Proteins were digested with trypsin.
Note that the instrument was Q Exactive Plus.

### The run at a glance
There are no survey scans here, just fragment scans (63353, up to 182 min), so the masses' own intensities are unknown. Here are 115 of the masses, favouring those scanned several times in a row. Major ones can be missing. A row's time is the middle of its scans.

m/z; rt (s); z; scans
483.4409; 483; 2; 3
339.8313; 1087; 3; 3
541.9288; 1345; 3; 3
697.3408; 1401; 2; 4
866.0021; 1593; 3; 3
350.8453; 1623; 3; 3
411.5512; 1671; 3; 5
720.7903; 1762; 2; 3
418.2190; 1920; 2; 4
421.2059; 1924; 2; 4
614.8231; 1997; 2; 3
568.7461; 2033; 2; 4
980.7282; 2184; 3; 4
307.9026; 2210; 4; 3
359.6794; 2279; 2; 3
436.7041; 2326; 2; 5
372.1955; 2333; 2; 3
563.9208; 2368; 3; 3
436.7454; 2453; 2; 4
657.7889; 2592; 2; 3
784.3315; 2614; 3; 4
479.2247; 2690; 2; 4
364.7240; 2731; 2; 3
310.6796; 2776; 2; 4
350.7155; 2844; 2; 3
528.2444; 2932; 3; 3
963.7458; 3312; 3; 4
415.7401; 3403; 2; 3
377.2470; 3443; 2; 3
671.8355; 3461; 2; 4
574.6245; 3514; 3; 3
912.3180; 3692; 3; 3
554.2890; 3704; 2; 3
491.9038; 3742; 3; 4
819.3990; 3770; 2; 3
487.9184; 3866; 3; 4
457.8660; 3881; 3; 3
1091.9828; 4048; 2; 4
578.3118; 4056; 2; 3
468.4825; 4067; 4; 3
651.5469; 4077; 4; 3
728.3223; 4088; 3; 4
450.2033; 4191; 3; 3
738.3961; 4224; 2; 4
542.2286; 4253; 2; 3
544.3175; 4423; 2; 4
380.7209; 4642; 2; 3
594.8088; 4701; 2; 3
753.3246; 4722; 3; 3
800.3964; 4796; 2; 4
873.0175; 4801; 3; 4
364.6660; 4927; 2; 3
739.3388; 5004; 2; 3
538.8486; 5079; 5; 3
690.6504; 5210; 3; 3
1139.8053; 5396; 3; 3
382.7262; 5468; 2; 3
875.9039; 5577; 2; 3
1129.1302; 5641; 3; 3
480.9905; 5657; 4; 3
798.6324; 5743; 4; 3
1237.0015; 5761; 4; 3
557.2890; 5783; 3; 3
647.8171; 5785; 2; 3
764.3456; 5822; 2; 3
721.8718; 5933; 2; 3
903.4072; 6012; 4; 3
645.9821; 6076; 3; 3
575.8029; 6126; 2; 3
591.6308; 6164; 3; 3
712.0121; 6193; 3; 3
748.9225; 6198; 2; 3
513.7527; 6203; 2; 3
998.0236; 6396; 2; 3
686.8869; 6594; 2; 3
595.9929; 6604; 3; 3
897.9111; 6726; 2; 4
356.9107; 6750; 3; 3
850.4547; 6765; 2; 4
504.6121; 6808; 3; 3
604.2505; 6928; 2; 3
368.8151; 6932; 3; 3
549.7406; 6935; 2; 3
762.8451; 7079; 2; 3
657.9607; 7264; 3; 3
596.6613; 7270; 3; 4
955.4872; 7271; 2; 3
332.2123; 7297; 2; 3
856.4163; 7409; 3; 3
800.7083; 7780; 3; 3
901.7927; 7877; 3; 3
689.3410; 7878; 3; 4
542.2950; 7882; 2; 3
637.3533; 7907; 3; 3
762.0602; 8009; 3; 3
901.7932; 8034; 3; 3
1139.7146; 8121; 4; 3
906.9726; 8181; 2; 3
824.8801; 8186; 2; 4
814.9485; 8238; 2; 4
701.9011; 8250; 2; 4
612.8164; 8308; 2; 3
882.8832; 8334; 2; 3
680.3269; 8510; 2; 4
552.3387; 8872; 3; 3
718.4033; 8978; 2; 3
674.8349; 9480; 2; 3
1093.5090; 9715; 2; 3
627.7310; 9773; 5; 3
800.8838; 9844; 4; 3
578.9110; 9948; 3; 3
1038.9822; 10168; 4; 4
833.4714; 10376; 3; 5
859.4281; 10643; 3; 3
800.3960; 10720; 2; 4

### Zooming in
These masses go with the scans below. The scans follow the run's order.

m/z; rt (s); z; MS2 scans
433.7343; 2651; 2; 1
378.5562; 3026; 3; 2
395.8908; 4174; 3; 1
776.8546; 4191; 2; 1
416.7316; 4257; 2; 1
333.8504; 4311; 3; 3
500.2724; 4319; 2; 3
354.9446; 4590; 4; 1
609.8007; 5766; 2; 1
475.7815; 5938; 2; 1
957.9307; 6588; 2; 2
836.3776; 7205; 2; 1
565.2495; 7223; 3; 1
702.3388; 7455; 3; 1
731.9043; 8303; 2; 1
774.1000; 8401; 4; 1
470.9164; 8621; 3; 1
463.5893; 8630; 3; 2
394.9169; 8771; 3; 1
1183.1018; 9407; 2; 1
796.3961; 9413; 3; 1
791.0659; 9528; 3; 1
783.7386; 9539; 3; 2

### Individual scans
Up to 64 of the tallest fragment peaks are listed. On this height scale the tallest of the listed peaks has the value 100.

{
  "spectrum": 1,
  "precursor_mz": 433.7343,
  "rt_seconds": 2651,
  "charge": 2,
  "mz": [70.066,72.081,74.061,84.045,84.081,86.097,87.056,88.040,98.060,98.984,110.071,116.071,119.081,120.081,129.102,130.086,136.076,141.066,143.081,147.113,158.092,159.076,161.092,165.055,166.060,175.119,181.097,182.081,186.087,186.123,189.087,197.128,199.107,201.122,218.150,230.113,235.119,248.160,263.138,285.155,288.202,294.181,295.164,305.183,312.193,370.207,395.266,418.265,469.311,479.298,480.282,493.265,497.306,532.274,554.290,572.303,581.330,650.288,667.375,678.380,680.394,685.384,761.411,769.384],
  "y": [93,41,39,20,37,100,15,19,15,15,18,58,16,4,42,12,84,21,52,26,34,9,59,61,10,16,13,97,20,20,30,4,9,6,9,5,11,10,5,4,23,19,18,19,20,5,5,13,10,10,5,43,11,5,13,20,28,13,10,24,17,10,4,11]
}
Marked peaks: 147.113 -> y1, 218.150 -> y2, 480.282 -> y4, 678.380 -> y6, 189.087 -> b2, 129.102 -> y1-H2O, 130.086 -> y1-NH3, 201.122 -> y2-NH3, 74.061 -> a1, 161.092 -> a2, 70.066 -> immonium P, 72.081 -> immonium V, 84.081 -> immonium K-NH3, 136.076 -> immonium Y
Peptide candidates:
  TSTPYVAK: possible, 50%

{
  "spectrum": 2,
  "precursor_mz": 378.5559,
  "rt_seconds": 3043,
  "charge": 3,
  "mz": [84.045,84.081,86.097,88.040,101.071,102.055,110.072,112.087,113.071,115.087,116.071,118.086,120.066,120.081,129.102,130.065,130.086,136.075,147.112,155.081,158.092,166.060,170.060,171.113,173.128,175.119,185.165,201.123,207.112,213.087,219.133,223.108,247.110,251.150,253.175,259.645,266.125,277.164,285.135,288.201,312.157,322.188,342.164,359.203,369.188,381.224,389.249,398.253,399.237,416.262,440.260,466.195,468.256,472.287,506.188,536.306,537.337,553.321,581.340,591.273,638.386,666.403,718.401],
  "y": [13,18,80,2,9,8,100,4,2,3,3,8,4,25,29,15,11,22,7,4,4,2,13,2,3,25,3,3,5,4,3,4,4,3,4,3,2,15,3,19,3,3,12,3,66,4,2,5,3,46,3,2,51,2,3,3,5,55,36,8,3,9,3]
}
Marked peaks: 175.119 -> y1, 288.201 -> y2, 416.262 -> y3, 553.321 -> y4, 277.164 -> y4^2, 666.403 -> y5, 369.188 -> b3, 468.256 -> b4, 581.340 -> b5, 718.401 -> b6, 158.092 -> y1-NH3, 398.253 -> y3-H2O, 399.237 -> y3-NH3, 440.260 -> a4, 213.087 -> internal PD, 251.150 -> internal LH, 266.125 -> internal HQ, 312.157 -> internal PDV, 84.045 -> immonium Q-NH3, 86.097 -> immonium L/I, 88.040 -> immonium D, 101.071 -> immonium Q, 110.072 -> immonium H, 112.087 -> immonium R-NH3
Peptide candidates:
  RPDVLHQLR: confident, 99%

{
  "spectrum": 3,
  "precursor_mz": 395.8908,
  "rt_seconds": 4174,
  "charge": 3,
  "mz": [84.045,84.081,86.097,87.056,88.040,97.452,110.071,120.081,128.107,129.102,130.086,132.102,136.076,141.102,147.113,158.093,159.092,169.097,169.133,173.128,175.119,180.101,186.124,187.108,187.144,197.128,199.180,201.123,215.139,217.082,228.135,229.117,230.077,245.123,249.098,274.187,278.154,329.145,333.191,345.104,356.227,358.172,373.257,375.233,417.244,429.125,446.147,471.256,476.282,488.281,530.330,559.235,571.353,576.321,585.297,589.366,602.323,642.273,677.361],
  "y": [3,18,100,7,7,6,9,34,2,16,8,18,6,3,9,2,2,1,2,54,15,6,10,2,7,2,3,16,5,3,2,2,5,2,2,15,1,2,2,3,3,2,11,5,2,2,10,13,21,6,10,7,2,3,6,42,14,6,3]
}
Marked peaks: 175.119 -> y1, 274.187 -> y2, 373.257 -> y3, 488.281 -> y4, 602.323 -> y5, 358.172 -> b3, 471.256 -> b4, 158.093 -> y1-NH3, 356.227 -> y3-NH3, 585.297 -> y5-NH3, 87.056 -> a1, 329.145 -> internal NDV, 84.081 -> immonium K-NH3, 86.097 -> immonium L/I, 88.040 -> immonium D
Peptide candidates:
  NKDLINDVVR: confident, 98%

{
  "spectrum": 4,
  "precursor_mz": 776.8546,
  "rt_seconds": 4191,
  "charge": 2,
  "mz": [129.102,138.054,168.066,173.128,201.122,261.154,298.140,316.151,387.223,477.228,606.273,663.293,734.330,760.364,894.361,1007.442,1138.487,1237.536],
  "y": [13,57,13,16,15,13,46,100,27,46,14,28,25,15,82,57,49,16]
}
Marked peaks: 261.154 -> y3, 477.228 -> y5, 606.273 -> y6, 663.293 -> y7, 734.330 -> y8, 894.361 -> y9, 1007.442 -> y10, 1138.487 -> y11, 1237.536 -> y12, 201.122 -> b2, 316.151 -> b3, 129.102 -> y1-H2O, 298.140 -> b3-H2O, 173.128 -> a2
Peptide candidates:
  VTDVMLC(cam)AGETDGGK: confident, 99%

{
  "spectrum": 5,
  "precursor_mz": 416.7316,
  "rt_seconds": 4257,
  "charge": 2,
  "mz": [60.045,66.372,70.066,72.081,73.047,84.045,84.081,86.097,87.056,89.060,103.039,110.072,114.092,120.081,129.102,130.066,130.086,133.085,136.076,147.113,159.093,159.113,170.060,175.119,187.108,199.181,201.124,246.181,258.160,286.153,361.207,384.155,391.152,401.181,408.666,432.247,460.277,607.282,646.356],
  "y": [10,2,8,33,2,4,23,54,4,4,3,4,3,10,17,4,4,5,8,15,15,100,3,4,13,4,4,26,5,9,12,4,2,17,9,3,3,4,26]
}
Marked peaks: 147.113 -> y1, 246.181 -> y2, 361.207 -> y3, 460.277 -> y4, 646.356 -> y5, 187.108 -> b2, 129.102 -> y1-H2O, 130.086 -> y1-NH3, 60.045 -> a1, 159.113 -> a2, 258.160 -> internal VW-CO, 286.153 -> internal VW, 401.181 -> internal WVD, 72.081 -> immonium V, 84.081 -> immonium K-NH3, 159.093 -> immonium W
Peptide candidates:
  SVWVDVK: confident, 99%

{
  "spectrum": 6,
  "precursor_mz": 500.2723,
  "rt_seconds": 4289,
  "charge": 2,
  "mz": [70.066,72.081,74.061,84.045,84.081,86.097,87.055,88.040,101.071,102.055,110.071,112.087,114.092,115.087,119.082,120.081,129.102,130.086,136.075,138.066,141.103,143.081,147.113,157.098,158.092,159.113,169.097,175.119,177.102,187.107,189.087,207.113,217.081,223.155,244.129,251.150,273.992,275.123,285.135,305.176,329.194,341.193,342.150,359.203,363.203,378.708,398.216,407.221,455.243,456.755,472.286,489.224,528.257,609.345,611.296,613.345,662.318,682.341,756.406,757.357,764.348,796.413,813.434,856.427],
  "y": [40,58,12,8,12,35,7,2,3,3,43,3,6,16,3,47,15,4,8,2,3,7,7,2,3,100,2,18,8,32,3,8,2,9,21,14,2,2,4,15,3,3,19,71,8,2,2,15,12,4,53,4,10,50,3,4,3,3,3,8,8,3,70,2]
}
Marked peaks: 175.119 -> y1, 359.203 -> y3, 472.286 -> y4, 609.345 -> y5, 305.176 -> y5^2, 756.406 -> y6, 378.708 -> y6^2, 813.434 -> y7, 407.221 -> y7^2, 456.755 -> y8^2, 187.107 -> b2, 244.129 -> b3, 528.257 -> b5, 158.092 -> y1-NH3, 341.193 -> y3-H2O, 796.413 -> y7-NH3, 398.216 -> y7-H2O^2, 169.097 -> b2-H2O, 159.113 -> a2, 129.102 -> internal VG-CO, 157.098 -> internal VG, 223.155 -> internal HL-CO, 251.150 -> internal HL, 285.135 -> internal FH, 455.243 -> internal GFHL, 70.066 -> immonium P, 72.081 -> immonium V, 86.097 -> immonium L/I, 110.071 -> immonium H, 112.087 -> immonium R-NH3, 120.081 -> immonium F
Peptide candidates:
  SVGFHLPSR: confident, 99%

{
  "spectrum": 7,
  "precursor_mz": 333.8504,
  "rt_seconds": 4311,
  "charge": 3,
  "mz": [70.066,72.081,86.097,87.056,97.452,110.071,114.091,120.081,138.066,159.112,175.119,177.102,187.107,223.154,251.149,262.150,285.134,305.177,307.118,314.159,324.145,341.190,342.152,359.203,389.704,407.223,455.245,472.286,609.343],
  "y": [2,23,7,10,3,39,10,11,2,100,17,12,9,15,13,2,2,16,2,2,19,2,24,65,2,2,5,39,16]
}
Same neutral mass as scan 6, in a different charge state and at about the same time. Shared peaks include that scan's b2, y1, y3, y4, y5, y5^2 and y7^2.
Marked peaks: 175.119 -> y1, 262.150 -> y2, 359.203 -> y3, 472.286 -> y4, 609.343 -> y5, 305.177 -> y5^2, 407.223 -> y7^2, 187.107 -> b2, 341.190 -> y3-H2O, 159.112 -> a2, 223.154 -> internal HL-CO, 251.149 -> internal HL, 285.134 -> internal FH, 342.152 -> internal GFH, 70.066 -> immonium P, 72.081 -> immonium V, 86.097 -> immonium L/I, 110.071 -> immonium H, 120.081 -> immonium F
Peptide candidates:
  SVGFHLPSR: confident, 99%

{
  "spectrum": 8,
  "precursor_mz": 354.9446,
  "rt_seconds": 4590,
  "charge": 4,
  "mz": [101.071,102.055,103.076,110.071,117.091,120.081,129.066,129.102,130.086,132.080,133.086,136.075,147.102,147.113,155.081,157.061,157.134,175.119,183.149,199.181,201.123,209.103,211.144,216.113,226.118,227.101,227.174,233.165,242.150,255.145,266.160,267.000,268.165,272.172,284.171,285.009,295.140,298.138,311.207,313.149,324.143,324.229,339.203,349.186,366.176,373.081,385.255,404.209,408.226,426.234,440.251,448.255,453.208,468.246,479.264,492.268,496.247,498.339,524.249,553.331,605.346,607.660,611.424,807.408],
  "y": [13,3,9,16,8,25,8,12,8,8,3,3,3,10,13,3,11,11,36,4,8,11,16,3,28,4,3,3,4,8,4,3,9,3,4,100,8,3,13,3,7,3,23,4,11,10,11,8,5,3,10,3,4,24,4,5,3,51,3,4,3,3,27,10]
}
Marked peaks: 147.113 -> y1, 284.171 -> y2, 492.268 -> y4, 605.346 -> y5, 807.408 -> y7, 404.209 -> y7^2, 155.081 -> b2, 226.118 -> b3, 339.203 -> b4, 426.234 -> b5, 129.102 -> y1-H2O, 130.086 -> y1-NH3, 266.160 -> y2-H2O, 408.226 -> b5-H2O, 479.264 -> b6-H2O, 311.207 -> a4, 242.150 -> internal GAL, 366.176 -> internal DLH, 453.208 -> internal SDLH, 110.071 -> immonium H
Peptide candidates:
  PGALSALSDLHAHK: confident, 99%

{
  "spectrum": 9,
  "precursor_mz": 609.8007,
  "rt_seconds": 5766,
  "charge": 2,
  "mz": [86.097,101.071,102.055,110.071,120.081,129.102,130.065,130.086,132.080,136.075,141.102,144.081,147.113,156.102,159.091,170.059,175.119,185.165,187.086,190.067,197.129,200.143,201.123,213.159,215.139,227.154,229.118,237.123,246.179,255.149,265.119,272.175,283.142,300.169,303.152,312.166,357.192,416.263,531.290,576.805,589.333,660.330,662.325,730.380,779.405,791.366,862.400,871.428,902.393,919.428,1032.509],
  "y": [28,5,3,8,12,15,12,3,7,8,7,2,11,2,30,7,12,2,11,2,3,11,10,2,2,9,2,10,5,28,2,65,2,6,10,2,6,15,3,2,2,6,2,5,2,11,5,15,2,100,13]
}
Marked peaks: 175.119 -> y1, 416.263 -> y3, 531.290 -> y4, 660.330 -> y5, 791.366 -> y6, 862.400 -> y7, 919.428 -> y8, 1032.509 -> y9, 300.169 -> b2, 357.192 -> b3, 902.393 -> y8-NH3, 272.175 -> a2, 86.097 -> immonium L/I, 101.071 -> immonium Q, 102.055 -> immonium E, 159.091 -> immonium W
Peptide candidates:
  WIGAMEDQLR: confident, 99%

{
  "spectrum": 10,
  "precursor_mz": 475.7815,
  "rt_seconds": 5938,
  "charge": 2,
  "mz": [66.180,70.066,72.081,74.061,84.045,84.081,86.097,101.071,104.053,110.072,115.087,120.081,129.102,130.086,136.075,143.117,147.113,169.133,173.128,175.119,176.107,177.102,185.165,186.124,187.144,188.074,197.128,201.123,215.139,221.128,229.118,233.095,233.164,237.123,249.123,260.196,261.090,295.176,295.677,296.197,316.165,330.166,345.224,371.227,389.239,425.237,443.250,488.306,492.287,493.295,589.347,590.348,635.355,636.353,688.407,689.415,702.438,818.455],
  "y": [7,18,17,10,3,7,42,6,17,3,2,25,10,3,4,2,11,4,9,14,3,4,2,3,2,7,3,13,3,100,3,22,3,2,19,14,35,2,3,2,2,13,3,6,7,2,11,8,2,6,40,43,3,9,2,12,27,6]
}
Marked peaks: 147.113 -> y1, 260.196 -> y2, 389.239 -> y3, 488.306 -> y4, 702.438 -> y6, 249.123 -> b2, 129.102 -> y1-H2O, 130.086 -> y1-NH3, 371.227 -> y3-H2O, 74.061 -> a1, 221.128 -> a2, 173.128 -> internal TV-CO, 187.144 -> internal IT-CO, 197.128 -> internal IT-H2O, 201.123 -> internal TV, 215.139 -> internal IT, 229.118 -> internal VE, 330.166 -> internal TVE, 443.250 -> internal ITVE, 72.081 -> immonium V, 84.045 -> immonium E-H2O, 84.081 -> immonium K-NH3, 86.097 -> immonium L/I, 120.081 -> immonium F
Peptide candidates:
  TFITVEIK: confident, 99%

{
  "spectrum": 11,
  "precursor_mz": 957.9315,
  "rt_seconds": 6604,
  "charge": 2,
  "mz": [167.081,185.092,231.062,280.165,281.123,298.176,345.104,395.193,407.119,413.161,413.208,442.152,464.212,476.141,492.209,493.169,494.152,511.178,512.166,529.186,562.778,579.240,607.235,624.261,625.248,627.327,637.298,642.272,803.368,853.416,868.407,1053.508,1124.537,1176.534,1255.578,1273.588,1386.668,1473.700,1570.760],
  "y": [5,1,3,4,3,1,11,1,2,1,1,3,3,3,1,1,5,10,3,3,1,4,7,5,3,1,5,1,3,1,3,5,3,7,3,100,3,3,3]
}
Marked peaks: none made
Peptide candidates: no reliable match

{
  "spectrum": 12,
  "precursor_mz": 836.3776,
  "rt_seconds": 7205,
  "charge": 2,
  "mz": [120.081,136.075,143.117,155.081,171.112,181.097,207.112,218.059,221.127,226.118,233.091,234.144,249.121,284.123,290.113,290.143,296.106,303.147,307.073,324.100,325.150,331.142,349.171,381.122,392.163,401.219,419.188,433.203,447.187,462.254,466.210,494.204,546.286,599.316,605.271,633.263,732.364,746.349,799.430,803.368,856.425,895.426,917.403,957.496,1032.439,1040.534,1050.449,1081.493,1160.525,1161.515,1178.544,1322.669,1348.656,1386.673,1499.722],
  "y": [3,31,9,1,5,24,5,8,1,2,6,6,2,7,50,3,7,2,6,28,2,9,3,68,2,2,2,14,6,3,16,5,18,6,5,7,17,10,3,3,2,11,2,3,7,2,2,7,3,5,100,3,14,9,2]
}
Marked peaks: 433.203 -> y4, 546.286 -> y5, 732.364 -> y6, 895.426 -> y7, 1081.493 -> y9, 1178.544 -> y10, 1348.656 -> y12, 324.100 -> b2, 381.122 -> b3, 494.204 -> b4, 1160.525 -> y10-H2O, 1161.515 -> y10-NH3, 296.106 -> a2, 466.210 -> a4, 155.081 -> internal PG, 218.059 -> internal C(cam)G, 284.123 -> internal PGE, 331.142 -> internal C(cam)GL, 447.187 -> internal PGEY, 633.263 -> internal PGEYW, 746.349 -> internal PGEYWL, 136.075 -> immonium Y
Peptide candidates:
  YC(cam)GLPGEYWLGNDK: confident, 99%
Looks chimeric with: GLLTFETSSALGPQM(ox)SATVHLDSK/3 at m/z 836.09, with 171.112 -> b2, 234.144 -> y2, 349.171 -> y3, 462.254 -> y4, 599.316 -> y5, 799.430 -> y7, 957.496 -> y9, 1386.673 -> y13

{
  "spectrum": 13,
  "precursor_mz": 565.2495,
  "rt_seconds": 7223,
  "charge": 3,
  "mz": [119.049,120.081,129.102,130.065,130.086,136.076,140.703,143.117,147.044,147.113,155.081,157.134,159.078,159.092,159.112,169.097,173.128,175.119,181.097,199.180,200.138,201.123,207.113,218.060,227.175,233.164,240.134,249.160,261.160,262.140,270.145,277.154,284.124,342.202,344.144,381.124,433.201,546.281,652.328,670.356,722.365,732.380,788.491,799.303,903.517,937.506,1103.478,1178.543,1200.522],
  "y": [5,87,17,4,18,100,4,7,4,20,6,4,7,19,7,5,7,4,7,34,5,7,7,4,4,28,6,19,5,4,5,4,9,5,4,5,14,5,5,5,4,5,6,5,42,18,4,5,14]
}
Against scan 12, this peptide measures about 21.99 Da heavier. Shared peaks include scan 12's b3, y4, y5 and y6. Shifted by that mass: that scan's y9 to 1103.478, y10 to 1200.522.
Marked peaks: 147.113 -> y1, 262.140 -> y2, 433.201 -> y4, 546.281 -> y5, 732.380 -> y6, 1103.478 -> y9, 1200.522 -> y10, 381.124 -> b3, 799.303 -> b7, 129.102 -> y1-H2O, 130.086 -> y1-NH3, 136.076 -> immonium Y, 159.092 -> immonium W
Peptide candidates:
  YC(cam)GLPGEYWLGNDK plus a sodium ion in place of a proton (+21.982 Da), site not determined: probable, 90%

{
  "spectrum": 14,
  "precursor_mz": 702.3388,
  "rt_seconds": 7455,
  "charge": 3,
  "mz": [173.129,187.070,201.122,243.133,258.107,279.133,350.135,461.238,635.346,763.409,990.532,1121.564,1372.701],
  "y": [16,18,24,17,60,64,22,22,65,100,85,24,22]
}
Marked peaks: 635.346 -> y5, 763.409 -> y6, 990.532 -> y8, 1121.564 -> y9, 258.107 -> b3, 201.122 -> y2-H2O, 461.238 -> y4-H2O, 187.070 -> internal GE, 243.133 -> internal IE, 350.135 -> internal GEY
Peptide candidates:
  AGEYIEASYMNLQRPYTV: probable, 90%

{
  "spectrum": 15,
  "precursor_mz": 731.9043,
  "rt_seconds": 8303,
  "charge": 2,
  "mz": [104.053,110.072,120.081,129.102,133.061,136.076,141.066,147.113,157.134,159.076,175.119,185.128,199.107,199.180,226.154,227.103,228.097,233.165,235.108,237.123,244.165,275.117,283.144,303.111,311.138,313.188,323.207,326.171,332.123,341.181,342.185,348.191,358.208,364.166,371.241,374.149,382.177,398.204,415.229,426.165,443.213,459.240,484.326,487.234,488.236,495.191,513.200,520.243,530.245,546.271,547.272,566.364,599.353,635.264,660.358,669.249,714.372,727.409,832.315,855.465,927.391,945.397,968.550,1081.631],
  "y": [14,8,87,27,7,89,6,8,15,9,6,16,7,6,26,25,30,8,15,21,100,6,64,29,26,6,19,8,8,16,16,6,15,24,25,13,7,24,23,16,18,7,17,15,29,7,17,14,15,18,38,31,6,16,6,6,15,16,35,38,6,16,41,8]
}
Marked peaks: 175.119 -> y1, 371.241 -> y3, 484.326 -> y4, 599.353 -> y5, 727.409 -> y6, 855.465 -> y7, 968.550 -> y8, 1081.631 -> y9, 235.108 -> b2, 382.177 -> b3, 364.166 -> b3-H2O, 326.171 -> internal DIP, 348.191 -> internal SFI, 120.081 -> immonium F
Peptide candidates:
  FSFIIQQDIPVR: confident, 99%

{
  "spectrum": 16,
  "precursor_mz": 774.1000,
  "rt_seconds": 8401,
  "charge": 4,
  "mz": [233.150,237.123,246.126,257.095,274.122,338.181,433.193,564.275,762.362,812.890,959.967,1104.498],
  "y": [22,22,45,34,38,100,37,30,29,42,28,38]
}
Marked peaks: 338.181 -> y2, 564.275 -> y4, 762.362 -> y12^2, 812.890 -> y13^2, 959.967 -> y15^2, 274.122 -> b2, 246.126 -> a2
Peptide candidates:
  LC(cam)TNNFHC(cam)QFFTYATSAFYRPEYR: probable, 90%

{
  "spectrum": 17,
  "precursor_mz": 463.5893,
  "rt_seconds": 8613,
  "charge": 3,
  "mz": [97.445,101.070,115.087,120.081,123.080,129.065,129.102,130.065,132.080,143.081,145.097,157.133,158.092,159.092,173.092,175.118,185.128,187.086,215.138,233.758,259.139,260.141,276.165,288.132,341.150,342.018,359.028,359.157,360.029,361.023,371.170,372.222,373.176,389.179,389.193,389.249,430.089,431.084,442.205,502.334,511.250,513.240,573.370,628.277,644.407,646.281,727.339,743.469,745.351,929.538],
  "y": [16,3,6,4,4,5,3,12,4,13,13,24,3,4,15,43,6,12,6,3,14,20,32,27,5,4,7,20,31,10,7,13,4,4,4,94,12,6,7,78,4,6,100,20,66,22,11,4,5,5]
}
Marked peaks: 175.118 -> y1, 276.165 -> y2, 389.249 -> y3, 502.334 -> y4, 573.370 -> y5, 644.407 -> y6, 743.469 -> y7, 929.538 -> y9, 288.132 -> b2, 389.179 -> b3, 646.281 -> b6, 745.351 -> b7, 158.092 -> y1-NH3, 259.139 -> y2-NH3, 372.222 -> y3-NH3, 371.170 -> b3-H2O, 442.205 -> b4-H2O, 513.240 -> b5-H2O, 628.277 -> b6-H2O, 727.339 -> b7-H2O, 260.141 -> a2, 115.087 -> internal AA-CO, 143.081 -> internal AA, 145.097 -> internal TA-CO, 157.133 -> internal AI-CO, 173.092 -> internal TA, 185.128 -> internal AI, 215.138 -> internal IT, 359.157 -> internal TAAD, 159.092 -> immonium W
Peptide candidates:
  TWTAADVAAIITR: confident, 99%

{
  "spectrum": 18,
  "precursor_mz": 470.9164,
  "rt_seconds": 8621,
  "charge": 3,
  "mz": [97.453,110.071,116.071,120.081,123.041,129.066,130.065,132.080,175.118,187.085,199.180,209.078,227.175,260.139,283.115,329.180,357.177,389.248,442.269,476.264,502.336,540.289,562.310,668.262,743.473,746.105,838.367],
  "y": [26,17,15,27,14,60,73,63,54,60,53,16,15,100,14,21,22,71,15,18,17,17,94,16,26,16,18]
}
Relative to scan 17, this peptide measures about 21.98 Da heavier. Recurring here: scan 17's y1, y3, y4 and y7. Shifted by that mass: scan 17's b6 to 668.262.
Marked peaks: 175.118 -> y1, 389.248 -> y3, 502.336 -> y4, 743.473 -> y7, 476.264 -> y9^2, 562.310 -> y11^2, 668.262 -> b6, 838.367 -> b8, 260.139 -> a2, 199.180 -> internal II-CO, 227.175 -> internal II
Peptide candidates:
  TWTAADVAAIITR with a sodium ion in place of a proton (+21.982 Da); the site is not settled: probable, 90%

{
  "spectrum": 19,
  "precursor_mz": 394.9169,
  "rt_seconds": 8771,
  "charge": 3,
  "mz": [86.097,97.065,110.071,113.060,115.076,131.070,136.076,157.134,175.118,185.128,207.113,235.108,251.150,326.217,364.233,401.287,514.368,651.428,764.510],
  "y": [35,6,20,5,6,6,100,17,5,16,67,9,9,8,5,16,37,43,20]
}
Marked peaks: 175.118 -> y1, 401.287 -> y3, 514.368 -> y4, 651.428 -> y5, 326.217 -> y5^2, 764.510 -> y6, 235.108 -> b2, 207.113 -> a2, 157.134 -> internal AL-CO, 185.128 -> internal AL, 251.150 -> internal LH, 364.233 -> internal LLH, 86.097 -> immonium L/I, 110.071 -> immonium H, 136.076 -> immonium Y
Peptide candidates:
  AYALLHLLLR: confident, 99%

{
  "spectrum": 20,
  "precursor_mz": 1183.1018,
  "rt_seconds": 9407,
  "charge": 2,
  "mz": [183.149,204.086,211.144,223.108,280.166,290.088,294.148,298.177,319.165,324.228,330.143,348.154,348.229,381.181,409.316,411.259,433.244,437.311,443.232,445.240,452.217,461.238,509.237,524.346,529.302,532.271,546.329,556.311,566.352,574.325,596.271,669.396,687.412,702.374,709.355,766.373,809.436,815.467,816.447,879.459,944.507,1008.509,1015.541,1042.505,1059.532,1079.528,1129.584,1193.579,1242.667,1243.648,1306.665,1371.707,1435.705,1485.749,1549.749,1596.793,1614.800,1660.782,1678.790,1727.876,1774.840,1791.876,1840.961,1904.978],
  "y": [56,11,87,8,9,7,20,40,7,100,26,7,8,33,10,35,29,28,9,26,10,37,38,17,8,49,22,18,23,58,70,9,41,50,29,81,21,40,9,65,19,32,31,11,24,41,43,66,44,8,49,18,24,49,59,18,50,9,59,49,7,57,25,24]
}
Marked peaks: 294.148 -> y2, 381.181 -> y3, 452.217 -> y4, 509.237 -> y5, 596.271 -> y6, 709.355 -> y7, 766.373 -> y8, 879.459 -> y9, 1008.509 -> y10, 1079.528 -> y11, 1193.579 -> y12, 1306.665 -> y13, 1435.705 -> y14, 1549.749 -> y15, 1678.790 -> y16, 1791.876 -> y17, 1904.978 -> y18, 348.154 -> b3, 461.238 -> b4, 574.325 -> b5, 687.412 -> b6, 816.447 -> b7, 1059.532 -> b9, 445.240 -> y5-CH4SO, 532.271 -> y6-CH4SO, 702.374 -> y8-CH4SO, 944.507 -> y10-CH4SO, 1015.541 -> y11-CH4SO, 1129.584 -> y12-CH4SO, 1242.667 -> y13-CH4SO, 1371.707 -> y14-CH4SO, 1485.749 -> y15-CH4SO, 1614.800 -> y16-CH4SO, 1660.782 -> y16-H2O, 1727.876 -> y17-CH4SO, 1774.840 -> y17-NH3, 1840.961 -> y18-CH4SO, 330.143 -> b3-H2O, 443.232 -> b4-H2O, 556.311 -> b5-H2O, 669.396 -> b6-H2O, 1042.505 -> b9-NH3, 223.108 -> a2, 433.244 -> a4, 546.329 -> a5, 183.149 -> internal PL-CO, 211.144 -> internal PL, 280.166 -> internal SPL-H2O, 298.177 -> internal SPL, 324.228 -> internal PLL, 411.259 -> internal SPLL, 437.311 -> internal PLLL, 566.352 -> internal PLLLE
Peptide candidates:
  YSPLLLENELNAELGLSGASM(ox)K: confident, 99%

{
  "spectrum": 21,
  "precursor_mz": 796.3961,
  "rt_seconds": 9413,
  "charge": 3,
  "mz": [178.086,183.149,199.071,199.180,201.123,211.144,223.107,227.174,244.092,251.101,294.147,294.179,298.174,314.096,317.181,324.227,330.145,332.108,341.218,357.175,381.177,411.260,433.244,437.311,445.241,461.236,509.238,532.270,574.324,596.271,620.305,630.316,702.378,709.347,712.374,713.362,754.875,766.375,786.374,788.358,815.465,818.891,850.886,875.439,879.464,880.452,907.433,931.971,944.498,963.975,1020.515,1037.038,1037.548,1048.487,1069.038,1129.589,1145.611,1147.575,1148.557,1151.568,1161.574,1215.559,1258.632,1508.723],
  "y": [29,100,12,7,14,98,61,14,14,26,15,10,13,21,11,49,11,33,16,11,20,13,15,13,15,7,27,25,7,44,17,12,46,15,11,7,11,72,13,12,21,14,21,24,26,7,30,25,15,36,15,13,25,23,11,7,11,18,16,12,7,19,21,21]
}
Against scan 20, this peptide measures about 21.98 Da heavier. The peaks in common include scan 20's b5, y2, y3, y5, y6, y7, y8 and y9. Shifted by that mass: scan 20's y12 to 1215.559.
Marked peaks: 294.147 -> y2, 381.177 -> y3, 509.238 -> y5, 596.271 -> y6, 709.347 -> y7, 766.375 -> y8, 879.464 -> y9, 1215.559 -> y12, 786.374 -> y15^2, 850.886 -> y16^2, 907.433 -> y17^2, 963.975 -> y18^2, 1020.515 -> y19^2, 1069.038 -> y20^2, 251.101 -> b2, 461.236 -> b4, 574.324 -> b5, 1508.723 -> b13, 317.181 -> y3-CH4SO, 445.241 -> y5-CH4SO, 532.270 -> y6-CH4SO, 702.378 -> y8-CH4SO, 815.465 -> y9-CH4SO, 1151.568 -> y12-CH4SO, 818.891 -> y16-CH4SO^2, 931.971 -> y18-CH4SO^2, 1037.038 -> y20-CH4SO^2, 330.145 -> b3-H2O, 223.107 -> a2, 433.244 -> a4, 298.174 -> internal SPL, 324.227 -> internal PLL, 357.175 -> internal LEN, 411.260 -> internal SPLL, 437.311 -> internal PLLL, 1037.548 -> y20-CH4SO^2 13C
Peptide candidates:
  YSPLLLENELNAELGLSGASM(ox)K + a sodium ion in place of a proton (+21.982 Da) (site open): probable, 90%

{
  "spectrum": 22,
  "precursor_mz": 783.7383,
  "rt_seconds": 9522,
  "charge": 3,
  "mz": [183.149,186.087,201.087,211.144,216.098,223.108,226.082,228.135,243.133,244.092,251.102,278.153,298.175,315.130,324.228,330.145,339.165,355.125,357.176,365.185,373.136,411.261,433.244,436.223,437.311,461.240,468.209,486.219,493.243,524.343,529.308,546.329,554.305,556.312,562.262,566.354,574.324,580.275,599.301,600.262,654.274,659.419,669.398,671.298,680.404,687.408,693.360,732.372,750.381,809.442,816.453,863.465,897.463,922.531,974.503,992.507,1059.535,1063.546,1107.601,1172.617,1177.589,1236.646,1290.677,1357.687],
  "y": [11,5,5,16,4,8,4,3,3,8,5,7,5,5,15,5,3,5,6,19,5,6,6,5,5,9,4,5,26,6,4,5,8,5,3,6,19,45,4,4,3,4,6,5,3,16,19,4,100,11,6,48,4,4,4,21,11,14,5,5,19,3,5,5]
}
Relative to scan 20, the neutral mass is about 16.00 Da lighter. The peaks in common include scan 20's b4, b5, b6, b7 and b9. Moved by the same mass: that scan's y2 to 278.153, y3 to 365.185, y4 to 436.223, y5 to 493.243, y6 to 580.275.
Marked peaks: 278.153 -> y2, 365.185 -> y3, 436.223 -> y4, 493.243 -> y5, 580.275 -> y6, 693.360 -> y7, 750.381 -> y8, 863.465 -> y9, 992.507 -> y10, 1063.546 -> y11, 1177.589 -> y12, 1290.677 -> y13, 251.102 -> b2, 461.240 -> b4, 574.324 -> b5, 687.408 -> b6, 816.453 -> b7, 1059.535 -> b9, 1172.617 -> b10, 1357.687 -> b12, 562.262 -> y6-H2O, 732.372 -> y8-H2O, 974.503 -> y10-H2O, 330.145 -> b3-H2O, 556.312 -> b5-H2O, 669.398 -> b6-H2O, 223.108 -> a2, 433.244 -> a4, 546.329 -> a5, 183.149 -> internal PL-CO, 186.087 -> internal NA, 201.087 -> internal AE, 211.144 -> internal PL, 216.098 -> internal SGA, 226.082 -> internal EN-H2O, 228.135 -> internal LN, 243.133 -> internal LE, 244.092 -> internal EN, 298.175 -> internal SPL, 315.130 -> internal NAE, 324.228 -> internal PLL, 339.165 -> internal LEN-H2O, 355.125 -> internal ENE-H2O, 357.176 -> internal LEN, 373.136 -> internal ENE, 411.261 -> internal SPLL, 437.311 -> internal PLLL, 486.219 -> internal LENE, 566.354 -> internal PLLLE
Peptide candidates:
  YSPLLLENELNAELGLSGASMK: confident, 99%

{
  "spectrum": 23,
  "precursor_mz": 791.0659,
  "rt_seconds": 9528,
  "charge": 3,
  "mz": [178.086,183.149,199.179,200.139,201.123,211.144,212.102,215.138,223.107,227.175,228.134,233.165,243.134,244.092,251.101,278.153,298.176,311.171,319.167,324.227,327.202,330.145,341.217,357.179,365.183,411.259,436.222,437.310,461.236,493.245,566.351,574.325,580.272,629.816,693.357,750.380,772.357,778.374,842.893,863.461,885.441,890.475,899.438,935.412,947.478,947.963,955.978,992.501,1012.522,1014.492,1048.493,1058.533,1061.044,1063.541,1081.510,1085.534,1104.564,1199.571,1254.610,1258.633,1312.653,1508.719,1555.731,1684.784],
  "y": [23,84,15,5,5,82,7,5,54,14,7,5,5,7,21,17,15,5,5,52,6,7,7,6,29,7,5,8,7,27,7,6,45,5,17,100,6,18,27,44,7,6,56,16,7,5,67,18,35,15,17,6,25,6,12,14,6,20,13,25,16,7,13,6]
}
Relative to scan 21, the neutral mass is about 15.99 Da lighter. Recurring here: scan 21's b2, b4, b5 and b13. Moved by the same mass: that scan's y2 to 278.153, y3 to 365.183, y5 to 493.245, y6 to 580.272, y7 to 693.357.
Marked peaks: 278.153 -> y2, 365.183 -> y3, 436.222 -> y4, 493.245 -> y5, 580.272 -> y6, 693.357 -> y7, 750.380 -> y8, 863.461 -> y9, 1014.492 -> y10, 1085.534 -> y11, 1199.571 -> y12, 1312.653 -> y13, 1555.731 -> y15, 778.374 -> y15^2, 1684.784 -> y16, 842.893 -> y16^2, 899.438 -> y17^2, 955.978 -> y18^2, 1012.522 -> y19^2, 1061.044 -> y20^2, 1104.564 -> y21^2, 251.101 -> b2, 461.236 -> b4, 574.325 -> b5, 1508.719 -> b13, 947.478 -> y18-NH3^2, 330.145 -> b3-H2O, 223.107 -> a2, 183.149 -> internal PL-CO, 199.179 -> internal LL-CO, 200.139 -> internal LN-CO, 201.123 -> internal LS, 211.144 -> internal PL, 215.138 -> internal LE-CO, 227.175 -> internal LL, 228.134 -> internal LN, 243.134 -> internal LE, 244.092 -> internal EN, 298.176 -> internal SPL, 324.227 -> internal PLL, 357.179 -> internal LEN, 411.259 -> internal SPLL, 437.310 -> internal PLLL, 566.351 -> internal PLLLE
Peptide candidates:
  YSPLLLENELNAELGLSGASMK and a sodium ion in place of a proton (+21.982 Da), position not fixed by the fragments: probable, 90%

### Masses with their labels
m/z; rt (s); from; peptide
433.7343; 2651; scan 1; TSTPYVAK (uncertain)
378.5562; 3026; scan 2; RPDVLHQLR
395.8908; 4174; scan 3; NKDLINDVVR
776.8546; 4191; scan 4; VTDVMLC(cam)AGETDGGK
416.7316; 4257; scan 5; SVWVDVK
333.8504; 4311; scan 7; SVGFHLPSR
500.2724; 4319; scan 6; SVGFHLPSR
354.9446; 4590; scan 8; PGALSALSDLHAHK
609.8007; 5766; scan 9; WIGAMEDQLR
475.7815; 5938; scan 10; TFITVEIK
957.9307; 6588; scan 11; not assigned
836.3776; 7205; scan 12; YC(cam)GLPGEYWLGNDK
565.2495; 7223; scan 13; YC(cam)GLPGEYWLGNDK and a sodium ion in place of a proton (+21.982 Da), position not fixed by the fragments
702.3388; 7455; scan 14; AGEYIEASYMNLQRPYTV
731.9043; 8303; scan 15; FSFIIQQDIPVR
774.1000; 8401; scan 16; LC(cam)TNNFHC(cam)QFFTYATSAFYRPEYR
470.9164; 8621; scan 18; TWTAADVAAIITR plus a sodium ion in place of a proton (+21.982 Da), site not determined
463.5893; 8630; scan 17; TWTAADVAAIITR
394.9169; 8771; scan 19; AYALLHLLLR
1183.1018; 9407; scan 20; YSPLLLENELNAELGLSGASM(ox)K
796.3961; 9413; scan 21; YSPLLLENELNAELGLSGASM(ox)K, carrying a sodium ion in place of a proton (+21.982 Da) at an undetermined site
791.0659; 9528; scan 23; YSPLLLENELNAELGLSGASMK plus a sodium ion in place of a proton (+21.982 Da), site not determined
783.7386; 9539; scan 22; YSPLLLENELNAELGLSGASMK